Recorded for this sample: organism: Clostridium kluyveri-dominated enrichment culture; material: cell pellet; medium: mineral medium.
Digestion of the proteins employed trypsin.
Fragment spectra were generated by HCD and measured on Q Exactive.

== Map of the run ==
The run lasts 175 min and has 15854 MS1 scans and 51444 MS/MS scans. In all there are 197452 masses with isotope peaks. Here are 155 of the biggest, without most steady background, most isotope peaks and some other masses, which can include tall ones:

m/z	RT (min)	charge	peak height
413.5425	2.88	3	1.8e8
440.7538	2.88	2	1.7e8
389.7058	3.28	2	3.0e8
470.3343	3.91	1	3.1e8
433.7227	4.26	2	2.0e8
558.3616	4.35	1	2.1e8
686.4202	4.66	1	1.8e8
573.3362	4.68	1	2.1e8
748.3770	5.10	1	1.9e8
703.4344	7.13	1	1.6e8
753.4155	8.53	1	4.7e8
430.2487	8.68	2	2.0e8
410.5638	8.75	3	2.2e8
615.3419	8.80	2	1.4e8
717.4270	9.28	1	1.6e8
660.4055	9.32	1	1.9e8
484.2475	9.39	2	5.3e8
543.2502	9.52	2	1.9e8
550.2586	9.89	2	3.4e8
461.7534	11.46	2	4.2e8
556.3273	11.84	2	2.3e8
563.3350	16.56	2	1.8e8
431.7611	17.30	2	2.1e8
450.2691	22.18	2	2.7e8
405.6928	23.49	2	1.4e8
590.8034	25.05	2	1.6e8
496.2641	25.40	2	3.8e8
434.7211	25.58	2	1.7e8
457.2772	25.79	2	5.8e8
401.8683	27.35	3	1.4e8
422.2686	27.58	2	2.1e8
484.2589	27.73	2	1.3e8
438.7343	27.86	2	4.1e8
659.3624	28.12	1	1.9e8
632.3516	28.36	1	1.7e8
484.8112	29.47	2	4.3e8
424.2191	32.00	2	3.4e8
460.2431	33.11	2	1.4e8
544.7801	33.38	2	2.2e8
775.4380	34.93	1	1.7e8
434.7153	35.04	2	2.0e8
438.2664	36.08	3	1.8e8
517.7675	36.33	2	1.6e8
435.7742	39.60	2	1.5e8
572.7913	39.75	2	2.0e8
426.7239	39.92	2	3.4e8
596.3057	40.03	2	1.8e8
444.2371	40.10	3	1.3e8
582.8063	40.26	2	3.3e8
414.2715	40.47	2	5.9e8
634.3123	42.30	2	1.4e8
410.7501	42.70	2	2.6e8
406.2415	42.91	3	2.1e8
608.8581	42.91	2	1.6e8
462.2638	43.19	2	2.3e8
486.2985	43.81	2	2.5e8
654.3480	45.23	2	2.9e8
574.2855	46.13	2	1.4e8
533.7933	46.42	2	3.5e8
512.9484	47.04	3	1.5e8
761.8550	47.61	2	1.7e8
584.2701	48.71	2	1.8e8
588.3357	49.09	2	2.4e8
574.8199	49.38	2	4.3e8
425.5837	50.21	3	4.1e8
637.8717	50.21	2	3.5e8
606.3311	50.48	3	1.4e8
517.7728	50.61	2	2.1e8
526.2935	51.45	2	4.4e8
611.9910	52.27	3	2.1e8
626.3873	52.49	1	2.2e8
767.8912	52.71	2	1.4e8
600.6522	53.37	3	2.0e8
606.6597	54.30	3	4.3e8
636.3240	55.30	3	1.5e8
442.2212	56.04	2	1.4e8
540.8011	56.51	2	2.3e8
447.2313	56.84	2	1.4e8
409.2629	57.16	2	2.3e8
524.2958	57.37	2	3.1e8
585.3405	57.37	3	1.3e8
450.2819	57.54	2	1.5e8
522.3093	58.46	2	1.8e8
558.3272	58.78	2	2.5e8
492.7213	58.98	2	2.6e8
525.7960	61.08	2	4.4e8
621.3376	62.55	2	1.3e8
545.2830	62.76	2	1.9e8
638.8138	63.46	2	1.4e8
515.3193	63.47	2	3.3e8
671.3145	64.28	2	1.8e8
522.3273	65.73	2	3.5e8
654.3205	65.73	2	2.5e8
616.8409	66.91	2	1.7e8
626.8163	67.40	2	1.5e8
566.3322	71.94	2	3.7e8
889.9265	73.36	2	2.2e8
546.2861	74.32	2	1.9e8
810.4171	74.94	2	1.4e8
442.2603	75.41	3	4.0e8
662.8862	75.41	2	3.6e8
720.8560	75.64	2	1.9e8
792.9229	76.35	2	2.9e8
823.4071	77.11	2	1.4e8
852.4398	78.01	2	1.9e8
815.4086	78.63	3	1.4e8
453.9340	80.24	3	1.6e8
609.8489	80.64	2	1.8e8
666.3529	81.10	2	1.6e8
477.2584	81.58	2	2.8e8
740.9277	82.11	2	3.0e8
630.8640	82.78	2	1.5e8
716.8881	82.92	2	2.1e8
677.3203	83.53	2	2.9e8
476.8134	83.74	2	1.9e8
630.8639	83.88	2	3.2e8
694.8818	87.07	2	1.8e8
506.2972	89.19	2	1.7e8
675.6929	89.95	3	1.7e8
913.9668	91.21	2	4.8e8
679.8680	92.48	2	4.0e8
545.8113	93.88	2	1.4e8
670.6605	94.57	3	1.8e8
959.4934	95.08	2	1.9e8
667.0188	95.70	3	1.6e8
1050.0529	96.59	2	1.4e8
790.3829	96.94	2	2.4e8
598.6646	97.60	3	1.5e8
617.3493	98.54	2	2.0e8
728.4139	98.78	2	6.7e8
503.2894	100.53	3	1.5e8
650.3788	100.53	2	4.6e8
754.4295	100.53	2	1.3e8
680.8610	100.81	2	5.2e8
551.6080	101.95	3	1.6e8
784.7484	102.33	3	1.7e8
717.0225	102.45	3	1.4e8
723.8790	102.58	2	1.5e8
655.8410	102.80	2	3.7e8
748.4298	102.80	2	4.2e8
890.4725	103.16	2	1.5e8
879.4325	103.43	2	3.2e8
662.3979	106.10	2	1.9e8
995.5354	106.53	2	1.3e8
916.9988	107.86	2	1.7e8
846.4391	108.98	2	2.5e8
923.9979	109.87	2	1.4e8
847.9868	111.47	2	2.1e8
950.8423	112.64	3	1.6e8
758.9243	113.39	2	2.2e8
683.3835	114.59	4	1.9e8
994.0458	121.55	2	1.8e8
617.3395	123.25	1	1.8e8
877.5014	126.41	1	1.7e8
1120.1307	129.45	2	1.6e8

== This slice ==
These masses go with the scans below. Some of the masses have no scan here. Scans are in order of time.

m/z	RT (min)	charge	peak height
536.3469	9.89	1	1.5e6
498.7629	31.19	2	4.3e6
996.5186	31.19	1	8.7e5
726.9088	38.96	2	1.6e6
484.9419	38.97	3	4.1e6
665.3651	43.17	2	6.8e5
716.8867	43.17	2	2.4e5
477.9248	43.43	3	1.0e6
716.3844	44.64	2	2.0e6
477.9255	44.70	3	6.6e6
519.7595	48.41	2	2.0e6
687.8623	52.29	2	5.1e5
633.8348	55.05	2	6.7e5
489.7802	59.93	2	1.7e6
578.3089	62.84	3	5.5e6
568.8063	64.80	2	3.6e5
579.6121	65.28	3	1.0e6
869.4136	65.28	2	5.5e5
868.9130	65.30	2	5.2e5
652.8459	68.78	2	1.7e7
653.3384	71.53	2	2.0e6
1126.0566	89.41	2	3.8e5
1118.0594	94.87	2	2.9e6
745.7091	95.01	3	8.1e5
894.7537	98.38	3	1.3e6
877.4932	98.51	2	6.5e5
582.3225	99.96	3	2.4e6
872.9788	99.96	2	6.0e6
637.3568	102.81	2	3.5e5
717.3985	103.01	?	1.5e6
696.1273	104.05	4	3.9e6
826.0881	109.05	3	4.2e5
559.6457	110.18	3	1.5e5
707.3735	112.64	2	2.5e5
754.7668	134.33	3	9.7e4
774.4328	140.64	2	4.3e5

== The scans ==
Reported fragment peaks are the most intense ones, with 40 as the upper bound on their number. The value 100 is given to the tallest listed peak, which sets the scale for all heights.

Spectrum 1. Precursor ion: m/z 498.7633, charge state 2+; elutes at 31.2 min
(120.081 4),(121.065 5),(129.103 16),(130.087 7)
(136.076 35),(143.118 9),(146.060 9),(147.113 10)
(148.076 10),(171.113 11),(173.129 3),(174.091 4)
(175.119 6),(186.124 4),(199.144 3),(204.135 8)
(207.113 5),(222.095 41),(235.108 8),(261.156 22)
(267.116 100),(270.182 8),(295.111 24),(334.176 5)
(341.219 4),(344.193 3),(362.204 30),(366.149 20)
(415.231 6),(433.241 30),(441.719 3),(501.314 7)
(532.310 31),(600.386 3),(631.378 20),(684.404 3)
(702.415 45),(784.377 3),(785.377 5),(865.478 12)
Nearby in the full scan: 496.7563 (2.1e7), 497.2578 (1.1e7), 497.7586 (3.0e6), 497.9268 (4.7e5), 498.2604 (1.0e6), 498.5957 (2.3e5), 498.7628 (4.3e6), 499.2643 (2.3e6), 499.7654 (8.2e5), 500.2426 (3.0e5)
Peptide: MYAVVATGGK - 0.99
Fragment matches:
- 147.113: y1
- 204.135: y2
- 261.156: y3
- 362.204: y4
- 433.241: y5
- 532.310: y6
- 631.378: y7
- 702.415: y8
- 865.478: y9
- 295.111: b2
- 366.149: b3
- 129.103: y1-H2O
- 130.087: y1-NH3
- 186.124: y2-H2O
- 344.193: y4-H2O
- 415.231: y5-H2O
- 684.404: y8-H2O
- 267.116: a2
- 143.118: int. AV-CO
- 171.113: int. AV
- 199.144: int. VV
- 207.113: int. YA-CO
- 235.108: int. YA
- 270.182: int. AVV
- 334.176: int. YAV
- 341.219: int. AVVA
- 136.076: immonium Y

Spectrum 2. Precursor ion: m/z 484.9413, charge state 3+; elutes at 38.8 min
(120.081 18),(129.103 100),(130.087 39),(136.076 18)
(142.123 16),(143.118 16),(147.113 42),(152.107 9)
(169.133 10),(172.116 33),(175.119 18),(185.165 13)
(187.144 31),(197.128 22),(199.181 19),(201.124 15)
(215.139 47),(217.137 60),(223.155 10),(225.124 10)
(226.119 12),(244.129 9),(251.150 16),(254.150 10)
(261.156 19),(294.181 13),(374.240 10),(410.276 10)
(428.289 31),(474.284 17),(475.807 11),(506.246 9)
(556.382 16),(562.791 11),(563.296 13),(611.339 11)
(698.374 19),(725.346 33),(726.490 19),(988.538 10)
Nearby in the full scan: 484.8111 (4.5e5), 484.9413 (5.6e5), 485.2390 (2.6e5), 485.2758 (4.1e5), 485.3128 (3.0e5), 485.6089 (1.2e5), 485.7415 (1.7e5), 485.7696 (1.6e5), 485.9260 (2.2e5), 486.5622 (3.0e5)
Peptide: LTLHKEELDINK - 0.99
Fragment matches:
- 147.113: y1
- 261.156: y2
- 374.240: y3
- 988.538: y8
- 563.296: y9++
- 215.139: b2
- 129.103: y1-H2O
- 130.087: y1-NH3
- 244.129: y2-NH3
- 197.128: b2-H2O
- 187.144: a2

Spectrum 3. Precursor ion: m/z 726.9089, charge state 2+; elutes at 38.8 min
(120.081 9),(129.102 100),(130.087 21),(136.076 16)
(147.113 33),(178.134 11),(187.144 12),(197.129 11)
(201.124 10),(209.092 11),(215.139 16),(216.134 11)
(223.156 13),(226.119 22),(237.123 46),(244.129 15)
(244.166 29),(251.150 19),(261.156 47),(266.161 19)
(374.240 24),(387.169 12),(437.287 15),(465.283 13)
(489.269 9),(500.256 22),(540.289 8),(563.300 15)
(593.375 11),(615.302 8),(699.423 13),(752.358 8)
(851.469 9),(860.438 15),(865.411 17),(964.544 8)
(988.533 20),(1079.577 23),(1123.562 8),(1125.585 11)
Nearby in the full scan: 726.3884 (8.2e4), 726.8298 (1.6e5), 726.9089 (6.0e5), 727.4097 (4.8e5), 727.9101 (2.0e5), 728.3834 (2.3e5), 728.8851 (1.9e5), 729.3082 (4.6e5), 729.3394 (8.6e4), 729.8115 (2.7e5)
The same neutral mass as scan 2, in a different charge state and at about the same time. The peaks in common include scan 2's b2, y1, y2, y3, y8 and y9++.
Peptide: LTLHKEELDINK - 0.99
Fragment matches:
- 147.113: y1
- 261.156: y2
- 374.240: y3
- 489.269: y4
- 860.438: y7
- 988.533: y8
- 1125.585: y9
- 563.300: y9++
- 215.139: b2
- 465.283: b4
- 593.375: b5
- 851.469: b7
- 964.544: b8
- 1079.577: b9
- 540.289: b9++
- 129.102: y1-H2O
- 130.087: y1-NH3
- 244.129: y2-NH3
- 197.129: b2-H2O
- 187.144: a2
- 437.287: a4
- 223.156: int. LH-CO
- 251.150: int. LH
- 266.161: int. HK

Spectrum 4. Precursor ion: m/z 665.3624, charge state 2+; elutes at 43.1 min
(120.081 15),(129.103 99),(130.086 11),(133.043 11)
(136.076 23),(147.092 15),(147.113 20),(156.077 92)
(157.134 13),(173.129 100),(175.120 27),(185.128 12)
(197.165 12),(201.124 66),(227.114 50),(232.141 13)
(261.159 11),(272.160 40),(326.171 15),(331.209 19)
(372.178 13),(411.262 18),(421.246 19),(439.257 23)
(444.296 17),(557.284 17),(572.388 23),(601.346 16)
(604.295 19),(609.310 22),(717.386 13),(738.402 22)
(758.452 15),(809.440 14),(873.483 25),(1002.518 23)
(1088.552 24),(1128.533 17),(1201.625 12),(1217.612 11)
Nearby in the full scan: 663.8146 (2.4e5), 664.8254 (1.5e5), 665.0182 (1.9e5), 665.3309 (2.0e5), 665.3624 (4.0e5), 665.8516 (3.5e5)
Peptide: KLEELIAEQEK - 0.90
Fragment matches:
- 147.113: y1
- 604.295: y5
- 717.386: y6
- 1088.552: y9
- 1201.625: y10
- 129.103: y1-H2O
- 130.086: y1-NH3
Probably co-isolated: ISQEDADKIVGR, charge 2, m/z 665.85; its peaks: y1 175.120, b2 201.124, y2 232.141, y3 331.209, y4 444.296, y5 572.388, y7 758.452, y8 873.483, y9 1002.518, y11 1217.612

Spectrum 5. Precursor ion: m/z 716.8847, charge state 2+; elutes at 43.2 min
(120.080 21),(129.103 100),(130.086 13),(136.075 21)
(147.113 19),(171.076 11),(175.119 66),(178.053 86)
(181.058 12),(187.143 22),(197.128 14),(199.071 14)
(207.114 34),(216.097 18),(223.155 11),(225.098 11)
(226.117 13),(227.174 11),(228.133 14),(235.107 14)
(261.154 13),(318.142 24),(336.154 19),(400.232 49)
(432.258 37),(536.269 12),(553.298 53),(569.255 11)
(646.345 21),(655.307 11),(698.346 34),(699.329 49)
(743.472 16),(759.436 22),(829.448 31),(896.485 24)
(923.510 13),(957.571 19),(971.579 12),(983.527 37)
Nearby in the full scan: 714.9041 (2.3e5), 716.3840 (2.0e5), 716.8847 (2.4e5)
Peptide: SFTISHIVDKER selected as M+1 - 0.99
Fragment matches:
- 175.119: y1
- 432.258: y3
- 646.345: y5
- 759.436: y6
- 896.485: y7
- 983.527: y8
- 235.107: b2
- 336.154: b3
- 536.269: b5
- 318.142: b3-H2O
- 655.307: b6-H2O
- 207.114: a2
- 120.080: immonium F

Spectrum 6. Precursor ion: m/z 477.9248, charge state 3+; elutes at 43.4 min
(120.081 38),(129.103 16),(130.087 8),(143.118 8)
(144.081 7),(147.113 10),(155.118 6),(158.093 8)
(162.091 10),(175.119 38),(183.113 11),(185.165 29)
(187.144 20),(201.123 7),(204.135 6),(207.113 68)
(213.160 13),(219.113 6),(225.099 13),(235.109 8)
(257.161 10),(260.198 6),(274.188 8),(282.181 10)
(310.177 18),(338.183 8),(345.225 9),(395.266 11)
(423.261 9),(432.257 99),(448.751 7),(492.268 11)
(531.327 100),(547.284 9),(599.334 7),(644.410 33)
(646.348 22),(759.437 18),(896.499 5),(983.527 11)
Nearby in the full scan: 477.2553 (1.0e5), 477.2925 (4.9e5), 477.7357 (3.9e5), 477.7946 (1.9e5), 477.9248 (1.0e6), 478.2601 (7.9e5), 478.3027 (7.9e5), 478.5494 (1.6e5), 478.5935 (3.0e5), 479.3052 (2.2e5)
Peptide: SFTISHIVDKER - 0.99
Fragment matches:
- 175.119: y1
- 432.257: y3
- 547.284: y4
- 646.348: y5
- 759.437: y6
- 896.499: y7
- 448.751: y7++
- 983.527: y8
- 492.268: y8++
- 599.334: y10++
- 235.109: b2
- 158.093: y1-NH3
- 207.113: a2
- 183.113: int. IS-H2O
- 185.165: int. IV-CO
- 201.123: int. IS
- 213.160: int. IV
- 225.099: int. SH
- 338.183: int. ISH
- 120.081: immonium F

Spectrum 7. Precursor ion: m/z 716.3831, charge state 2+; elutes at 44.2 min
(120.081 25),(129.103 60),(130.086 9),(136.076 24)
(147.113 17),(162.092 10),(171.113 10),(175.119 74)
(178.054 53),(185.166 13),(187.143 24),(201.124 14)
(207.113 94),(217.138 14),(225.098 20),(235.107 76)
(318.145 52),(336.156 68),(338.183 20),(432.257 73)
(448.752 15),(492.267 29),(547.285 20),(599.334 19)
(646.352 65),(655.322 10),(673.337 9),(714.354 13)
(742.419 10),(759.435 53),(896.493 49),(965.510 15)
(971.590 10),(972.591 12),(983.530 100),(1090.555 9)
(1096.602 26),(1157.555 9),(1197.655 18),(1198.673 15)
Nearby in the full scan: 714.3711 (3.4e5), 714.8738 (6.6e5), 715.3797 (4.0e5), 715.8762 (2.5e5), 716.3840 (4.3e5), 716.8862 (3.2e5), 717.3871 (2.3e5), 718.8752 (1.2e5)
The same neutral mass as scan 6, in a different charge state. Recurring here: that scan's y4, y5, y6, y7, y7++, y8, y8++ and y10++.
Peptide: SFTISHIVDKER - 0.99
Fragment matches:
- 175.119: y1
- 432.257: y3
- 547.285: y4
- 646.352: y5
- 759.435: y6
- 896.493: y7
- 448.752: y7++
- 983.530: y8
- 492.267: y8++
- 1096.602: y9
- 1197.655: y10
- 599.334: y10++
- 235.107: b2
- 336.156: b3
- 673.337: b6
- 742.419: y6-NH3
- 965.510: y8-H2O
- 318.145: b3-H2O
- 655.322: b6-H2O
- 207.113: a2
- 201.124: int. IS
- 225.098: int. SH
- 338.183: int. ISH
- 120.081: immonium F

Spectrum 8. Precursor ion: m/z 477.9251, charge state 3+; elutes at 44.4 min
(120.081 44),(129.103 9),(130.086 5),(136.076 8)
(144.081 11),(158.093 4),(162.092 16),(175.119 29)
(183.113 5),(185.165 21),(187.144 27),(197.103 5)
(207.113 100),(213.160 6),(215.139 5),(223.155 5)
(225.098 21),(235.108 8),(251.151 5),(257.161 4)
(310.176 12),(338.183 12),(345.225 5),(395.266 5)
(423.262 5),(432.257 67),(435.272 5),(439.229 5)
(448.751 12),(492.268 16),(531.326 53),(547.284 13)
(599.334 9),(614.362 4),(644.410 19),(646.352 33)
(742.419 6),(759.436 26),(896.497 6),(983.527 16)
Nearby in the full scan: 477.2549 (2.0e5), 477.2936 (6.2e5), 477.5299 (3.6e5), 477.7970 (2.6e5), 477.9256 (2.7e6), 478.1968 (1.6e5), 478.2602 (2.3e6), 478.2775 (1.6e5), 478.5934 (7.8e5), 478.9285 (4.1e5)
Same precursor as scan 6. Shared peaks include that scan's y4, y5, y6, y7, y7++, y8, y8++ and y10++.
Peptide: SFTISHIVDKER - 0.99
Fragment matches:
- 175.119: y1
- 432.257: y3
- 547.284: y4
- 646.352: y5
- 759.436: y6
- 896.497: y7
- 448.751: y7++
- 983.527: y8
- 492.268: y8++
- 599.334: y10++
- 235.108: b2
- 158.093: y1-NH3
- 207.113: a2
- 185.165: int. IV-CO
- 187.144: int. TI-CO
- 197.103: int. SH-CO
- 213.160: int. IV
- 215.139: int. TI
- 223.155: int. HI-CO
- 225.098: int. SH
- 251.151: int. HI
- 338.183: int. ISH
- 439.229: int. TISH
- 120.081: immonium F

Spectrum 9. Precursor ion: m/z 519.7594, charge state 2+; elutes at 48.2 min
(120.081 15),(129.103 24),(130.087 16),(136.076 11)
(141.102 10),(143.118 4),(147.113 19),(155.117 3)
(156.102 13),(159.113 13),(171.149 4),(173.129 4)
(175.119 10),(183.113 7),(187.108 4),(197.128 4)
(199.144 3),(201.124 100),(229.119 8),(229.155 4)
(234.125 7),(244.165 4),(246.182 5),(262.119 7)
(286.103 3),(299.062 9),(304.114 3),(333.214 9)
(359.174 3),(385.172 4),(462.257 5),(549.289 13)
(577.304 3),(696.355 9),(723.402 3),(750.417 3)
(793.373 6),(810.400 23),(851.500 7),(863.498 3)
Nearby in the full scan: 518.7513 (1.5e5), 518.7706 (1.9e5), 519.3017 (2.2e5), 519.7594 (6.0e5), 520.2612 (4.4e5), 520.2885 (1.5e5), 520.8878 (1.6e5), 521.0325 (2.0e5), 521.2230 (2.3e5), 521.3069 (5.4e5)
Peptide: DINFSESVK - 0.99
Fragment matches:
- 147.113: y1
- 246.182: y2
- 333.214: y3
- 462.257: y4
- 549.289: y5
- 696.355: y6
- 810.400: y7
- 229.119: b2
- 129.103: y1-H2O
- 130.087: y1-NH3
- 229.155: y2-NH3
- 793.373: y7-NH3
- 201.124: a2
- 159.113: int. SV-CO
- 187.108: int. SV
- 234.125: int. NF-CO
- 262.119: int. NF
- 286.103: int. SES-H2O
- 304.114: int. SES
- 120.081: immonium F

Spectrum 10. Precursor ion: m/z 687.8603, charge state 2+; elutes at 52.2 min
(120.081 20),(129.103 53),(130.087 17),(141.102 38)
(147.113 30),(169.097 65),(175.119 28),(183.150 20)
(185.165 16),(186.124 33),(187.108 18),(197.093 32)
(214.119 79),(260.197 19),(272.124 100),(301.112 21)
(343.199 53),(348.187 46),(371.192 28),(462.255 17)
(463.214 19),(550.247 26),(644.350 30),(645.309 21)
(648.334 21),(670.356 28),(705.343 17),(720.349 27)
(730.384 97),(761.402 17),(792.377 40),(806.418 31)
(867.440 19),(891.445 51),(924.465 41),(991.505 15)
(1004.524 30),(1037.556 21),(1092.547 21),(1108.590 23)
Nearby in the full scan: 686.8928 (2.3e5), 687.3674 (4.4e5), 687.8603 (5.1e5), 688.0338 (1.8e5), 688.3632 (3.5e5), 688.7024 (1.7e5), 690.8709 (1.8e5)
Peptide: VGDVIVSGADSDIK - 0.99
Fragment matches:
- 147.113: y1
- 260.197: y2
- 462.255: y4
- 705.343: y7
- 792.377: y8
- 891.445: y9
- 1004.524: y10
- 272.124: b3
- 371.192: b4
- 130.087: y1-NH3
- 129.103: a2
- 343.199: a4

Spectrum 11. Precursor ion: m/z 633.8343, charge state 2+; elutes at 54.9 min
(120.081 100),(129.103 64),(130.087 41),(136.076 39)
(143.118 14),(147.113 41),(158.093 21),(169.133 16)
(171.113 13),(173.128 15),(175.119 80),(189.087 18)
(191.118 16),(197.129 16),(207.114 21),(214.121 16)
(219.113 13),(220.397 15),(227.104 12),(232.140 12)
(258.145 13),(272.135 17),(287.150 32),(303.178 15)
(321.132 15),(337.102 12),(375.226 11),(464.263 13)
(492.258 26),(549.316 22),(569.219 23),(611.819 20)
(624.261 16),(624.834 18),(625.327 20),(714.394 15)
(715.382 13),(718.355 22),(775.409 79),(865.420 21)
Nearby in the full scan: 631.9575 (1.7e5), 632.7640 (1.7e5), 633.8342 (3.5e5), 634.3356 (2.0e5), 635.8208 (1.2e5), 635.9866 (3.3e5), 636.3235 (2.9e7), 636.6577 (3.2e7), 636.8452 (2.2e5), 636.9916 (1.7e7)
Peptide: TSFRPEFLNR - 0.80
Fragment matches:
- 175.119: y1
- 549.316: y4
- 775.409: y6
- 189.087: b2
- 492.258: b4
- 718.355: b6
- 865.420: b7
- 158.093: y1-NH3
- 272.135: y2-NH3
- 464.263: a4
- 624.834: prec-H2O++
- 625.327: prec-NH3++
- 227.104: int. PE
- 120.081: immonium F

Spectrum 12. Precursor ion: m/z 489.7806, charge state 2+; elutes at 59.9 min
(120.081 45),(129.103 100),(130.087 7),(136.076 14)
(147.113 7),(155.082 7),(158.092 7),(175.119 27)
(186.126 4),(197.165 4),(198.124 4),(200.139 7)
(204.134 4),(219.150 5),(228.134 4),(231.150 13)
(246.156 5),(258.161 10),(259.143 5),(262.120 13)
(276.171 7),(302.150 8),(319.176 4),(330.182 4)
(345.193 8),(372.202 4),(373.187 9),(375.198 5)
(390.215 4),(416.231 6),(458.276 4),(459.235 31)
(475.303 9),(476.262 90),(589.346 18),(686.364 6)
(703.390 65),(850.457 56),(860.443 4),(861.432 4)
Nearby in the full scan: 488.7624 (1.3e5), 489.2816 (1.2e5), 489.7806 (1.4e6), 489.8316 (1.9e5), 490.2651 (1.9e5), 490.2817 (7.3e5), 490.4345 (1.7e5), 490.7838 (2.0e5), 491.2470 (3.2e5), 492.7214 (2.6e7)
Peptide: KFNIPGFR - 0.99
Fragment matches:
- 175.119: y1
- 476.262: y4
- 589.346: y5
- 703.390: y6
- 850.457: y7
- 276.171: b2
- 390.215: b3
- 158.092: y1-NH3
- 459.235: y4-NH3
- 686.364: y6-NH3
- 258.161: b2-H2O
- 259.143: b2-NH3
- 372.202: b3-H2O
- 373.187: b3-NH3
- 155.082: int. PG
- 200.139: int. NI-CO
- 228.134: int. NI
- 262.120: int. FN
- 302.150: int. PGF
- 120.081: immonium F

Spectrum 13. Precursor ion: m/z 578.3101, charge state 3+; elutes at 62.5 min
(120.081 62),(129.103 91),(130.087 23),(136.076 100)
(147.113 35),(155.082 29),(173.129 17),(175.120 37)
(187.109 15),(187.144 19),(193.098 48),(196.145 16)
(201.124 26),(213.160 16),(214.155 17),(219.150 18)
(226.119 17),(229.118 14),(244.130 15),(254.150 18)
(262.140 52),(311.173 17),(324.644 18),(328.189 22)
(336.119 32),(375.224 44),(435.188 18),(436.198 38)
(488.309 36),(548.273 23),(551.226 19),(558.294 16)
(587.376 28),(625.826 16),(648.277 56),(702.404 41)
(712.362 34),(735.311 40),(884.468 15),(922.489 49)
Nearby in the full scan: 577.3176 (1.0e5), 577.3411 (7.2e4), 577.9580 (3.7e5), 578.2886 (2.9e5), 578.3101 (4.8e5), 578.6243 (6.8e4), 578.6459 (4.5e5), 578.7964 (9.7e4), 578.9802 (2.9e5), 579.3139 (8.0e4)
Peptide: VKNSEPGVGYDVLLDK - 0.75
Fragment matches:
- 147.113: y1
- 262.140: y2
- 375.224: y3
- 488.309: y4
- 587.376: y5
- 702.404: y6
- 922.489: y8
- 558.294: b5
- 712.362: b7
- 129.103: y1-H2O
- 130.087: y1-NH3
- 244.130: y2-H2O
- 254.150: int. PGV
- 311.173: int. PGVG
- 328.189: int. DVL
- 336.119: int. GYD
- 435.188: int. VGYD
- 136.076: immonium Y

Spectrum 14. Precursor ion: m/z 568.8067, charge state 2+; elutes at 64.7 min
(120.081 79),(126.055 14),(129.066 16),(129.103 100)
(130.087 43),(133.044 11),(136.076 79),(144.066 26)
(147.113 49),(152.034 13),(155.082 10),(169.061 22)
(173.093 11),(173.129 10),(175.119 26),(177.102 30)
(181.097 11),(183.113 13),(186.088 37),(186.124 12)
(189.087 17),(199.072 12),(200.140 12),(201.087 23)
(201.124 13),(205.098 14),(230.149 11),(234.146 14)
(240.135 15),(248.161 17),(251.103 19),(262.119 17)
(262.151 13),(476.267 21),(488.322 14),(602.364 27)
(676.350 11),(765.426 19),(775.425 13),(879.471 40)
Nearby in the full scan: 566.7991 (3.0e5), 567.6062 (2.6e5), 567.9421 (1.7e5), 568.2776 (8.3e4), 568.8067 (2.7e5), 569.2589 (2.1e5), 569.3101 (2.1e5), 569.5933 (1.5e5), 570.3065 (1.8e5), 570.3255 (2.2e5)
Peptide: GFGVVAEEISK selected as M+1 - 0.99
Fragment matches:
- 147.113: y1
- 234.146: y2
- 676.350: y6
- 775.425: y7
- 205.098: b2
- 262.119: b3
- 129.103: y1-H2O
- 130.087: y1-NH3
- 177.102: a2
- 120.081: immonium F

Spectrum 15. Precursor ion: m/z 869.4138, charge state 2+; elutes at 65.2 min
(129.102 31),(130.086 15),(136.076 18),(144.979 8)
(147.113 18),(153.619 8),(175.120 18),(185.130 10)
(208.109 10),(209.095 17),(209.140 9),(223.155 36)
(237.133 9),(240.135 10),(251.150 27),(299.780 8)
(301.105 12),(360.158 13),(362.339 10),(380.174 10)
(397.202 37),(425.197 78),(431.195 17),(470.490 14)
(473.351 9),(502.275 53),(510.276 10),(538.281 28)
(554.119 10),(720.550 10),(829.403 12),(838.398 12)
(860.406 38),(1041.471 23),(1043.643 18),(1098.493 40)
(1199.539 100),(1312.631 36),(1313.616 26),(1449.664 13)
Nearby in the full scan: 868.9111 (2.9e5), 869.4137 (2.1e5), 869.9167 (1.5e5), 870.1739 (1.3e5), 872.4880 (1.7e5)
Peptide: GMVHITGGGFYDNVNR selected as M+1 - 0.90
Fragment matches:
- 175.120: y1
- 502.275: y4
- 1041.471: y9
- 1098.493: y10
- 1199.539: y11
- 1312.631: y12
- 1449.664: y13
- 425.197: b4
- 538.281: b5
- 397.202: a4
- 860.406: prec-NH3++
- 209.140: int. VH-CO
- 223.155: int. HI-CO
- 237.133: int. VH
- 251.150: int. HI
- 136.076: immonium Y

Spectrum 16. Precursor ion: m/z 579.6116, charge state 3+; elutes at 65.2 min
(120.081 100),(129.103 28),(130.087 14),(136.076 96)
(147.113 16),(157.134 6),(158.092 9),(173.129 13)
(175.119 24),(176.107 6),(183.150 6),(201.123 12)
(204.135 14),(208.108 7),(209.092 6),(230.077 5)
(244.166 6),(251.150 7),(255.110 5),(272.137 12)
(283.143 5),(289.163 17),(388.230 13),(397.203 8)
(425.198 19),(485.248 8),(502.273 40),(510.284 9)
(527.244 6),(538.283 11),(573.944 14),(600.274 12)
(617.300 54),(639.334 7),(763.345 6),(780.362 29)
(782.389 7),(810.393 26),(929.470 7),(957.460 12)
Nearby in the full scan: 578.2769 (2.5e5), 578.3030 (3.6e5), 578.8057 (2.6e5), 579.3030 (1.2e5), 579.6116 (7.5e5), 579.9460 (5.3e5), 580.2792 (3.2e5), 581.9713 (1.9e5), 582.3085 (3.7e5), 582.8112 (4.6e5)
Peptide: GMVHITGGGFYDNVNR - 0.99
Fragment matches:
- 175.119: y1
- 289.163: y2
- 388.230: y3
- 502.273: y4
- 617.300: y5
- 780.362: y6
- 600.274: y11++
- 425.198: b4
- 538.283: b5
- 639.334: b6
- 810.393: b9
- 957.460: b10
- 158.092: y1-NH3
- 272.137: y2-NH3
- 485.248: y4-NH3
- 763.345: y6-NH3
- 397.203: a4
- 510.284: a5
- 929.470: a10
- 573.944: prec-NH3+++
- 230.077: int. DN
- 251.150: int. HI
- 120.081: immonium F
- 136.076: immonium Y

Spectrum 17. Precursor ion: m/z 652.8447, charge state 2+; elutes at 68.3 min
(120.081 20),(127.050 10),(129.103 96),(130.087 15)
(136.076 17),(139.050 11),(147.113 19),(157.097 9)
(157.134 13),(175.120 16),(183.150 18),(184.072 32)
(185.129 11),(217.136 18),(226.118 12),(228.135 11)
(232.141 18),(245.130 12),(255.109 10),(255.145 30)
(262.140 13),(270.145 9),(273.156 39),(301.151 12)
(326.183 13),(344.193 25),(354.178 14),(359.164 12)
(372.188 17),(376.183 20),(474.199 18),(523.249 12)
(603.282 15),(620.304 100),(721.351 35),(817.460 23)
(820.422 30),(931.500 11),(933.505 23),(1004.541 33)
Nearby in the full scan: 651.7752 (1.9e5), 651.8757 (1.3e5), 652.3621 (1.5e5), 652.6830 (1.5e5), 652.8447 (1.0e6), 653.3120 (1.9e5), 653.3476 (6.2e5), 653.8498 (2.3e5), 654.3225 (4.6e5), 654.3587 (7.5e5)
Peptide: GSGVAIVTPFNDK - 0.99
Fragment matches:
- 147.113: y1
- 262.140: y2
- 376.183: y3
- 523.249: y4
- 620.304: y5
- 721.351: y6
- 820.422: y7
- 933.505: y8
- 1004.541: y9
- 301.151: b4
- 372.188: b5
- 129.103: y1-H2O
- 130.087: y1-NH3
- 603.282: y5-NH3
- 127.050: b2-H2O
- 184.072: b3-H2O
- 354.178: b5-H2O
- 273.156: a4
- 344.193: a5
- 157.097: int. GV
- 157.134: int. AI-CO
- 185.129: int. AI
- 217.136: int. PF-CO
- 228.135: int. GVA
- 245.130: int. PF
- 474.199: int. PFND
- 120.081: immonium F

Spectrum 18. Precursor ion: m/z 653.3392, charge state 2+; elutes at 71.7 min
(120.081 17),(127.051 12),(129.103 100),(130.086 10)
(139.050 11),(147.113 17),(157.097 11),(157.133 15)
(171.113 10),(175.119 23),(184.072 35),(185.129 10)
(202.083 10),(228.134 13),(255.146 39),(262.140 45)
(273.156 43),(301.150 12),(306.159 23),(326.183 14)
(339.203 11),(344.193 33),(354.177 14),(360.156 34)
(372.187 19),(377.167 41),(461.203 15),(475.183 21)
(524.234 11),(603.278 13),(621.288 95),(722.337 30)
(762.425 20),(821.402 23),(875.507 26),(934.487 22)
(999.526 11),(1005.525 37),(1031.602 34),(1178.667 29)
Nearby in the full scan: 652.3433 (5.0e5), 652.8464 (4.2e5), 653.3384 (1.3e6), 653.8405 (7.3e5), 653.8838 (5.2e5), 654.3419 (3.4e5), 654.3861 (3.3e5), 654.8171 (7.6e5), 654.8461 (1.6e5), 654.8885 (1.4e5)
Relative to scan 17, the neutral mass is about 0.99 Da heavier. The peaks in common include scan 17's b4, b5, y1 and y2. Moved by the same mass: that scan's y3 to 377.167, y4 to 524.234, y5 to 621.288, y6 to 722.337, y7 to 821.402.
Peptide: GSGVAIVTPFN(deam)DK - 0.99
Fragment matches:
- 147.113: y1
- 262.140: y2
- 377.167: y3
- 524.234: y4
- 621.288: y5
- 722.337: y6
- 821.402: y7
- 934.487: y8
- 1005.525: y9
- 202.083: b3
- 301.150: b4
- 372.187: b5
- 129.103: y1-H2O
- 130.086: y1-NH3
- 603.278: y5-H2O
- 127.051: b2-H2O
- 184.072: b3-H2O
- 354.177: b5-H2O
- 273.156: a4
- 344.193: a5
- 157.097: int. GV
- 157.133: int. AI-CO
- 171.113: int. VA
- 185.129: int. AI
- 228.134: int. GVA
- 360.156: int. PFN(deam)
- 461.203: int. TPFN(deam)
- 475.183: int. PFN(deam)D
- 120.081: immonium F

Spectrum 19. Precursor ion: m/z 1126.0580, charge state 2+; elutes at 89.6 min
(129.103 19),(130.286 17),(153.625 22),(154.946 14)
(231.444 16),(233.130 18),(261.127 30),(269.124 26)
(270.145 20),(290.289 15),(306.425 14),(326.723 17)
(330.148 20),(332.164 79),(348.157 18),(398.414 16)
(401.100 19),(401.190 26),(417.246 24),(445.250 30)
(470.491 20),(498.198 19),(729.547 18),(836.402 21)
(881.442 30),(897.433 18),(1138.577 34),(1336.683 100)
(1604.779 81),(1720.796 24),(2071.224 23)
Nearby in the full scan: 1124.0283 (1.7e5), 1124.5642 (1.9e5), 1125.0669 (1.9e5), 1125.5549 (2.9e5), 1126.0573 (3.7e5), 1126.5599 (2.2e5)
Peptide: ALM(ox)ISNPGNPTGTVYTAEELR selected as M+1 - 0.90
Fragment matches:
- 417.246: y3
- 881.442: y7
- 1138.577: y10
- 1336.683: y12
- 1604.779: y15
- 332.164: b3
- 445.250: b4
- 261.127: int. LM(ox)
- 269.124: int. NPG
- 330.148: int. M(ox)IS-H2O
- 348.157: int. M(ox)IS

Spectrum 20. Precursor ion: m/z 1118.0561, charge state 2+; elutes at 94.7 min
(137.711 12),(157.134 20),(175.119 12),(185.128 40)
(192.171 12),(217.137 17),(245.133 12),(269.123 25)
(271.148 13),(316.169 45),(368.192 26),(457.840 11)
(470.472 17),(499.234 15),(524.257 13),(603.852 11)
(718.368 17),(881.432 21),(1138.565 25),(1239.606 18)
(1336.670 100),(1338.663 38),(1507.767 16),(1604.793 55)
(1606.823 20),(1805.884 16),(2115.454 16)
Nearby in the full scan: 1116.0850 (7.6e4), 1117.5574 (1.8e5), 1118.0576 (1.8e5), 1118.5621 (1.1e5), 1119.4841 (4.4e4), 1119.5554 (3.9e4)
Peptide: ALMISNPGNPTGTVYTAEELR selected as M+1 - 0.90; alternatively ALMISN(deam)PGNPTGTVYTAEELR - 0.05
Fragment matches for the leading candidate:
- 175.119: y1
- 718.368: y6
- 881.432: y7
- 1138.565: y10
- 1239.606: y11
- 1336.670: y12
- 1507.767: y14
- 1604.793: y15
- 1805.884: y17
- 185.128: b2
- 316.169: b3
- 157.134: a2
- 217.137: int. LM-CO
- 245.133: int. LM
- 269.123: int. NPG

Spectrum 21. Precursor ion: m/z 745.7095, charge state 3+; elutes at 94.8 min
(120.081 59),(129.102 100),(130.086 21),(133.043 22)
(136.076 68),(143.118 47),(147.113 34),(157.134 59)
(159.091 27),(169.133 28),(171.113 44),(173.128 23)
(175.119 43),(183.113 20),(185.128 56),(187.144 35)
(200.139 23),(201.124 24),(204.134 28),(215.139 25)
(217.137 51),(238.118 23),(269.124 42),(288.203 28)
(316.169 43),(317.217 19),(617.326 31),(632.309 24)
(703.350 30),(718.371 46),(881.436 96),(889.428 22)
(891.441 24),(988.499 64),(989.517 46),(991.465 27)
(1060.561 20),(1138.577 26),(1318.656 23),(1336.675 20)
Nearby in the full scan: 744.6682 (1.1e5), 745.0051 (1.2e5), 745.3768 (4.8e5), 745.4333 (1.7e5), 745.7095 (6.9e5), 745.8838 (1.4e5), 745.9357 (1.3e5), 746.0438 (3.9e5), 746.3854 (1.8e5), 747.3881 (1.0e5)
Peptide: ALMISNPGNPTGTVYTAEELR selected as M+1 - 0.85
Fragment matches:
- 175.119: y1
- 288.203: y2
- 617.326: y5
- 718.371: y6
- 881.436: y7
- 1138.577: y10
- 1336.675: y12
- 185.128: b2
- 316.169: b3
- 1318.656: y12-H2O
- 157.134: a2
- 269.124: int. NPG
- 136.076: immonium Y

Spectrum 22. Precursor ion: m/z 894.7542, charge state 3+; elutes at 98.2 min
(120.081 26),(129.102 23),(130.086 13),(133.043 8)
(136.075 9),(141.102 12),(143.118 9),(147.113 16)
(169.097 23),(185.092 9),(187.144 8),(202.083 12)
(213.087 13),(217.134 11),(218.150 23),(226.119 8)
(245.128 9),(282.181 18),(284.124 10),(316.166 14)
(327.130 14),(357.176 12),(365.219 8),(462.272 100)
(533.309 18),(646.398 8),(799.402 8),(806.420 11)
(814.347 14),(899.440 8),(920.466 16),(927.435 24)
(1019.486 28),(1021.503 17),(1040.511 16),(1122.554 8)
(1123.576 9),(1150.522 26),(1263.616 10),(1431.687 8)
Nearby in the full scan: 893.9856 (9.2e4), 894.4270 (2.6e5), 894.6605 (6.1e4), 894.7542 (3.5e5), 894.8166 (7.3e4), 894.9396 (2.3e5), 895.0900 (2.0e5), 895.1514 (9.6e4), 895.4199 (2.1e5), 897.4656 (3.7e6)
Peptide: FDVNSHNIISNASC(cam)TTNC(cam)LAPFAK selected as M+1 - 0.95
Fragment matches:
- 147.113: y1
- 218.150: y2
- 365.219: y3
- 462.272: y4
- 533.309: y5
- 646.398: y6
- 806.420: y7
- 920.466: y8
- 1122.554: y10
- 814.347: b7
- 927.435: b8
- 1040.511: b9
- 129.102: y1-H2O
- 130.086: y1-NH3
- 899.440: a8
- 141.102: int. AP-CO
- 169.097: int. AP
- 202.083: int. NS
- 217.134: int. PF-CO
- 245.128: int. PF
- 282.181: int. LAP
- 316.166: int. APF
- 120.081: immonium F
- 133.043: immonium C(cam)

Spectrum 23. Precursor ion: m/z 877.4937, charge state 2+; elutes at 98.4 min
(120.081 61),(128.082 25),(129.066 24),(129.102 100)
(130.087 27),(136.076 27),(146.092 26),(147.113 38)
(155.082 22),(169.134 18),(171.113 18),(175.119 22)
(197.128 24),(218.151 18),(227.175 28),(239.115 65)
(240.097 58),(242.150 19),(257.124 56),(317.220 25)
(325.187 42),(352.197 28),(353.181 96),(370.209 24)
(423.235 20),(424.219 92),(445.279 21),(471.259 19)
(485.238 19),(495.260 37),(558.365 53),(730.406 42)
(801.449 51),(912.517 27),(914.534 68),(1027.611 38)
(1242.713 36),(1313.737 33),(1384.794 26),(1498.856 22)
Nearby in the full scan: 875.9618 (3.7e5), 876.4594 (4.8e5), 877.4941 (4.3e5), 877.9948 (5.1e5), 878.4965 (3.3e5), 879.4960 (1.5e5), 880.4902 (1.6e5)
Peptide: QQIAASQIIAGDLGAVAK - 0.99
Fragment matches:
- 147.113: y1
- 218.151: y2
- 317.220: y3
- 445.279: y5
- 558.365: y6
- 730.406: y8
- 801.449: y9
- 914.534: y10
- 1027.611: y11
- 1242.713: y13
- 1313.737: y14
- 1384.794: y15
- 257.124: b2
- 370.209: b3
- 129.102: y1-H2O
- 130.087: y1-NH3
- 239.115: b2-H2O
- 240.097: b2-NH3
- 352.197: b3-H2O
- 353.181: b3-NH3
- 423.235: b4-H2O
- 424.219: b4-NH3
- 495.260: b5-NH3
- 129.066: int. AG
- 171.113: int. LG
- 227.175: int. II
- 242.150: int. QI

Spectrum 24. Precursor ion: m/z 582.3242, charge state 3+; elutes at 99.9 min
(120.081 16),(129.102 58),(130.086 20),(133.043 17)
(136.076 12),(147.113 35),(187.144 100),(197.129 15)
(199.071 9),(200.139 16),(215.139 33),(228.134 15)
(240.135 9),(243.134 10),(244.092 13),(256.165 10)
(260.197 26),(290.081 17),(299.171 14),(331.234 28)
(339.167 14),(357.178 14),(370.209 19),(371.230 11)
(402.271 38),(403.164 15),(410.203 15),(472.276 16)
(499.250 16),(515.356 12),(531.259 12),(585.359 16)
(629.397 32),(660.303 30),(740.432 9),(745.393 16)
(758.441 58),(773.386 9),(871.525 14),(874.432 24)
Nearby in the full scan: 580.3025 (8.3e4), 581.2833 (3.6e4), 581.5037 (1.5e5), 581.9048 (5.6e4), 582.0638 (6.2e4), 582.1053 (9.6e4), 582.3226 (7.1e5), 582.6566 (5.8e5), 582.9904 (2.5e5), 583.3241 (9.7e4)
Peptide: TLKELC(cam)EIENIAAIK - 0.99
Fragment matches:
- 147.113: y1
- 260.197: y2
- 331.234: y3
- 402.271: y4
- 515.356: y5
- 629.397: y6
- 758.441: y7
- 871.525: y8
- 215.139: b2
- 472.276: b4
- 585.359: b5
- 745.393: b6
- 874.432: b7
- 129.102: y1-H2O
- 130.086: y1-NH3
- 740.432: y7-H2O
- 197.129: b2-H2O
- 187.144: a2
- 200.139: int. NI-CO
- 228.134: int. NI
- 243.134: int. EL
- 244.092: int. EN
- 256.165: int. IAA
- 290.081: int. C(cam)E
- 299.171: int. NIA
- 339.167: int. IEN-H2O
- 357.178: int. IEN
- 370.209: int. NIAA
- 371.230: int. LKE
- 403.164: int. ELC(cam)
- 531.259: int. KELC(cam)
- 133.043: immonium C(cam)

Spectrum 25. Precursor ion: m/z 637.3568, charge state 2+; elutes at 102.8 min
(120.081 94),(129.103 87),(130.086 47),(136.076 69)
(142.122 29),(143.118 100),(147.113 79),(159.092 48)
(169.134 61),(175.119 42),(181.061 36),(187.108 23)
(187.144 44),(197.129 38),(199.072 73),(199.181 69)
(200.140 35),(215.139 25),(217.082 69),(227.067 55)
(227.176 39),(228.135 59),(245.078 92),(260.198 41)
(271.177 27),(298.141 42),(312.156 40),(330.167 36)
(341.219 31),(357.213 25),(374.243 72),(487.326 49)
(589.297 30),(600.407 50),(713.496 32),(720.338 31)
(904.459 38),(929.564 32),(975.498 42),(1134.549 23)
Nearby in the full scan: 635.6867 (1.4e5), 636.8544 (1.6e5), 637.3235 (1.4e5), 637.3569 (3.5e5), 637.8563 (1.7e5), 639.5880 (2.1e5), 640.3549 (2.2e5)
Peptide: EDVSELILNIK selected as M+1 - 0.98
Fragment matches:
- 147.113: y1
- 260.198: y2
- 374.243: y3
- 487.326: y4
- 600.407: y5
- 713.496: y6
- 929.564: y8
- 245.078: b2
- 129.103: y1-H2O
- 130.086: y1-NH3
- 357.213: y3-NH3
- 227.067: b2-H2O
- 217.082: a2
- 312.156: int. SEL-H2O
- 330.167: int. SEL
- 341.219: int. ILN

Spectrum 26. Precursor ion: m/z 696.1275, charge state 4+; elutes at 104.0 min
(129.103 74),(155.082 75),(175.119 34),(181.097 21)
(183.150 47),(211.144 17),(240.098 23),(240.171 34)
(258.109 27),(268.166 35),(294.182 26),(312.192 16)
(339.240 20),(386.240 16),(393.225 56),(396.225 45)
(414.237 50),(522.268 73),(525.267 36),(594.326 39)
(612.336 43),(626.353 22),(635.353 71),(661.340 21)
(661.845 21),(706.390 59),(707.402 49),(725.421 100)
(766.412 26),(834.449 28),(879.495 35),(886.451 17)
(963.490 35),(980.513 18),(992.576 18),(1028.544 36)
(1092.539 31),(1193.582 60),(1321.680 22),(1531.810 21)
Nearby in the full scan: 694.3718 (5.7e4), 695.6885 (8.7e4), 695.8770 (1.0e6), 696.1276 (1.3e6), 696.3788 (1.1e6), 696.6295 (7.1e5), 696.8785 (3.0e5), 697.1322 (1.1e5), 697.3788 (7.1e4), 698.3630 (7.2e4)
Peptide: KADVPTIPGIQEPIKTEEQALEFAR selected as M+1 - 0.99
Fragment matches:
- 175.119: y1
- 393.225: y3
- 522.268: y4
- 635.353: y5
- 706.390: y6
- 834.449: y7
- 963.490: y8
- 1092.539: y9
- 1193.582: y10
- 1321.680: y11
- 661.340: y11++
- 1531.810: y13
- 766.412: y13++
- 1028.544: y18++
- 414.237: b4
- 612.336: b6
- 725.421: b7
- 879.495: b9
- 992.576: b10
- 886.451: y15-NH3++
- 396.225: b4-H2O
- 594.326: b6-H2O
- 386.240: a4
- 155.082: int. PG
- 183.150: int. IP-CO
- 211.144: int. IP
- 240.098: int. QE-H2O
- 258.109: int. QE
- 268.166: int. IPG
- 294.182: int. PTI-H2O
- 312.192: int. PTI
- 339.240: int. PIK
- 525.267: int. PGIQE
- 661.845: y11++ M+1

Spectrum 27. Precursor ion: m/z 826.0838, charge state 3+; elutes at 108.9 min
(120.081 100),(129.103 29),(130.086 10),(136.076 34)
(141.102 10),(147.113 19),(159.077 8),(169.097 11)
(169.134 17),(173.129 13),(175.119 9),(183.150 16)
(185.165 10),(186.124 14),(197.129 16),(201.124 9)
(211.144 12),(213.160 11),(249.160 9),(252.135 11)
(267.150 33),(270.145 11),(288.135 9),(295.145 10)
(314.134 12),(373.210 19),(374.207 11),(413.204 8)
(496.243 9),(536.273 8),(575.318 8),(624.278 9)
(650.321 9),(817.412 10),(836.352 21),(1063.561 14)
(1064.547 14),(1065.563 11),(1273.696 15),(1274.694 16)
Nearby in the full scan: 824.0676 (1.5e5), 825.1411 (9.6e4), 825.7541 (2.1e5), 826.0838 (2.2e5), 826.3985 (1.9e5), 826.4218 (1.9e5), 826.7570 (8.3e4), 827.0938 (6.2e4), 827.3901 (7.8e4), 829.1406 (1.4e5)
Peptide: FFGTAPATVYENLTAIDKYPEK selected as M+1 - 0.45; alternatively FFGTAPATVYEN(deam)LTAIDKYPEK - 0.10
Fragment matches for the leading candidate:
- 147.113: y1
- 373.210: y3
- 536.273: y4
- 1064.547: y9
- 295.145: b2
- 129.103: y1-H2O
- 130.086: y1-NH3
- 1273.696: y11-H2O
- 267.150: a2
- 141.102: int. AP-CO
- 159.077: int. GT
- 169.097: int. AP
- 173.129: int. TV-CO
- 201.124: int. TV
- 252.135: int. TAP-H2O
- 270.145: int. TAP
- 120.081: immonium F
- 136.076: immonium Y
- 1274.694: y11-H2O M+1

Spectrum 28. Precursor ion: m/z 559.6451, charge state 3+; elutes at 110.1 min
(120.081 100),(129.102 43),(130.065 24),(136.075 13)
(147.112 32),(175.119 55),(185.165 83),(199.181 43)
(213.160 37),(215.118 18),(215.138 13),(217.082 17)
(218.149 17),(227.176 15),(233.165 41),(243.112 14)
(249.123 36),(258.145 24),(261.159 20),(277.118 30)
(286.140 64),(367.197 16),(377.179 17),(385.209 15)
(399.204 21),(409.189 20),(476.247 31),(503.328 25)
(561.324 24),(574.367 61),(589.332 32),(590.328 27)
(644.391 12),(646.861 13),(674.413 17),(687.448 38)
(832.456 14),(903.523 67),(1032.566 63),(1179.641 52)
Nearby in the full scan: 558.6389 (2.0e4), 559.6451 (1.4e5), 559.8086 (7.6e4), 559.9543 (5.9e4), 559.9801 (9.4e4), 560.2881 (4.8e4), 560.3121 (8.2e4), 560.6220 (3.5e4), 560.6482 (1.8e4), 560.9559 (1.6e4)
Peptide: DGIVIFESELASLKR - 0.99
Fragment matches:
- 175.119: y1
- 503.328: y4
- 574.367: y5
- 687.448: y6
- 903.523: y8
- 1032.566: y9
- 1179.641: y10
- 590.328: y10++
- 646.861: y11++
- 286.140: b3
- 385.209: b4
- 367.197: b4-H2O
- 258.145: a3
- 185.165: int. IV-CO
- 213.160: int. IV
- 217.082: int. ES
- 233.165: int. IF-CO
- 249.123: int. FE-CO
- 261.159: int. IF
- 277.118: int. FE
- 120.081: immonium F

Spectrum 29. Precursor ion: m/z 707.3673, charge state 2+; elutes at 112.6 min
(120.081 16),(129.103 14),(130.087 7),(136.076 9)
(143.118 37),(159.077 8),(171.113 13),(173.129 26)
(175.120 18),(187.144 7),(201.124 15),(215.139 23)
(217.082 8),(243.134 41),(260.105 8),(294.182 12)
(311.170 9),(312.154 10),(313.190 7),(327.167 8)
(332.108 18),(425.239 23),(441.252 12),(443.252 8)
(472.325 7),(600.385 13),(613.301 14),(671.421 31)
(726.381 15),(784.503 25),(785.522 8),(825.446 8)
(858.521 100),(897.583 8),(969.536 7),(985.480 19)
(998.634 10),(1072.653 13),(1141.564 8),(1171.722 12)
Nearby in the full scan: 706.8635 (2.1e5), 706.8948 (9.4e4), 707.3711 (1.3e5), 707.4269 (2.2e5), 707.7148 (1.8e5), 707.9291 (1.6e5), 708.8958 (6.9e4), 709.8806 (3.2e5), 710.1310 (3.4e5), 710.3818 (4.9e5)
Peptide: GITGVC(cam)VLGDFFK selected as M+1 - 0.99
Fragment matches:
- 294.182: y2
- 441.252: y3
- 613.301: y5
- 726.381: y6
- 825.446: y7
- 985.480: y8
- 1141.564: y10
- 171.113: b2
- 129.103: y1-H2O
- 130.087: y1-NH3
- 311.170: b4-H2O
- 143.118: a2
- 120.081: immonium F

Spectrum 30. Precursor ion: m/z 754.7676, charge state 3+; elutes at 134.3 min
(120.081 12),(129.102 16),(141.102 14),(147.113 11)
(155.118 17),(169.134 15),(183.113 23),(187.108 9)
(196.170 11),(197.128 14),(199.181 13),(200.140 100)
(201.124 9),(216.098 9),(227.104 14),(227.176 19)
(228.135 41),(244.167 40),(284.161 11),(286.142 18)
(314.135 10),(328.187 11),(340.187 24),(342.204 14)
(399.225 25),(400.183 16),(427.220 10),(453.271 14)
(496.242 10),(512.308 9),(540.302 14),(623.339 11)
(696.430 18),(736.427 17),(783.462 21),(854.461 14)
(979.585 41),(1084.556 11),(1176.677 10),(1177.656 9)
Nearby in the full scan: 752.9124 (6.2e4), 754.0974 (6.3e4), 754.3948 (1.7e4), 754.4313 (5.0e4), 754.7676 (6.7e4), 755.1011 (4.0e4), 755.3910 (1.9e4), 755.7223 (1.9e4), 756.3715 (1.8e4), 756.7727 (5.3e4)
Peptide: NIGDILIDVLNTPVSPELLPK selected as M+2 - 0.90
Fragment matches:
- 147.113: y1
- 244.167: y2
- 696.430: y6
- 783.462: y7
- 979.585: y9
- 228.135: b2
- 400.183: b4
- 854.461: b8
- 129.102: y1-H2O
- 1177.656: y11-NH3
- 496.242: b5-NH3
- 200.140: a2
- 169.134: int. PV-CO
- 187.108: int. VS
- 197.128: int. PV
- 199.181: int. IL-CO
- 216.098: int. NT
- 227.104: int. PE
- 227.176: int. IL
- 284.161: int. PVS
- 286.142: int. IGD
- 314.135: int. SPE
- 328.187: int. IDV
- 340.187: int. PEL
- 342.204: int. DIL
- 399.225: int. IGDI
- 427.220: int. SPEL
- 453.271: int. PELL
- 623.339: int. PVSPEL

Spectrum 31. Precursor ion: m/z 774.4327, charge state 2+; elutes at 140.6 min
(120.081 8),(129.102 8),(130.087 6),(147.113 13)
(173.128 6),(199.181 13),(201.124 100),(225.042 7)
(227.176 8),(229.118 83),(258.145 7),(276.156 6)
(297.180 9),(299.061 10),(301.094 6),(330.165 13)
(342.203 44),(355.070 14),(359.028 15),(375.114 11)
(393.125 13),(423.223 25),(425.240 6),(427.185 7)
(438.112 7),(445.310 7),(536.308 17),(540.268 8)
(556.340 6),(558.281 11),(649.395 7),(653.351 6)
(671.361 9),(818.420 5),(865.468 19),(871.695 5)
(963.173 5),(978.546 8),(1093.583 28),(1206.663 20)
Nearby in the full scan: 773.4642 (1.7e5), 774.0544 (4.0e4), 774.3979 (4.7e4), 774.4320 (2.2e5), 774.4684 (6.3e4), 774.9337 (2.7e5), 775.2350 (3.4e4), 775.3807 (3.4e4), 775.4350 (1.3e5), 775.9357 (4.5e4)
Peptide: DLILDISELLFEK - 0.99
Fragment matches:
- 147.113: y1
- 276.156: y2
- 423.223: y3
- 536.308: y4
- 649.395: y5
- 865.468: y7
- 978.546: y8
- 1093.583: y9
- 1206.663: y10
- 229.118: b2
- 342.203: b3
- 129.102: y1-H2O
- 130.087: y1-NH3
- 258.145: y2-H2O
- 201.124: a2
- 199.181: int. LI-CO
- 227.176: int. LI
- 330.165: int. ISE
- 120.081: immonium F

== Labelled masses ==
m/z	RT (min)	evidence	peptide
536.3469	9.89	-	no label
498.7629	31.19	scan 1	MYAVVATGGK
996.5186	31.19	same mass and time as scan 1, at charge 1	MYAVVATGGK
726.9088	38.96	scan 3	LTLHKEELDINK
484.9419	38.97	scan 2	LTLHKEELDINK
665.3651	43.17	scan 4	KLEELIAEQEK
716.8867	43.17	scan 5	SFTISHIVDKER selected as M+1
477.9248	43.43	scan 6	SFTISHIVDKER
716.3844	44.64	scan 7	SFTISHIVDKER
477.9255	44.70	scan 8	SFTISHIVDKER
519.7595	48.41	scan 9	DINFSESVK
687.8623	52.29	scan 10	VGDVIVSGADSDIK
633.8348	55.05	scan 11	TSFRPEFLNR (uncertain)
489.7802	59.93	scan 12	KFNIPGFR
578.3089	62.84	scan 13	VKNSEPGVGYDVLLDK (uncertain)
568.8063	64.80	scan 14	GFGVVAEEISK selected as M+1
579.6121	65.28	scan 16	GMVHITGGGFYDNVNR
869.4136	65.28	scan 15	GMVHITGGGFYDNVNR selected as M+1
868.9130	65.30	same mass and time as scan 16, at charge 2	GMVHITGGGFYDNVNR
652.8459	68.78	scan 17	GSGVAIVTPFNDK
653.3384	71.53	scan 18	GSGVAIVTPFN(deam)DK
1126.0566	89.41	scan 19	ALM(ox)ISNPGNPTGTVYTAEELR selected as M+1
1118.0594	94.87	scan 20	ALMISNPGNPTGTVYTAEELR selected as M+1
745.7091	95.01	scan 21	ALMISNPGNPTGTVYTAEELR selected as M+1
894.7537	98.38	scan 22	FDVNSHNIISNASC(cam)TTNC(cam)LAPFAK selected as M+1
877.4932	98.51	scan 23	QQIAASQIIAGDLGAVAK
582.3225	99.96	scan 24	TLKELC(cam)EIENIAAIK
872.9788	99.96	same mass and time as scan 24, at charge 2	TLKELC(cam)EIENIAAIK
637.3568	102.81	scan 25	EDVSELILNIK selected as M+1
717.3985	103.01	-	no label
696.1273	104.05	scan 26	KADVPTIPGIQEPIKTEEQALEFAR selected as M+1
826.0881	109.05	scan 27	FFGTAPATVYENLTAIDKYPEK selected as M+1 (only a guess)
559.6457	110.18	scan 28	DGIVIFESELASLKR
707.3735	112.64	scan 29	GITGVC(cam)VLGDFFK selected as M+1
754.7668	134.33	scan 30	NIGDILIDVLNTPVSPELLPK selected as M+2
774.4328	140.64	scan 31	DLILDISELLFEK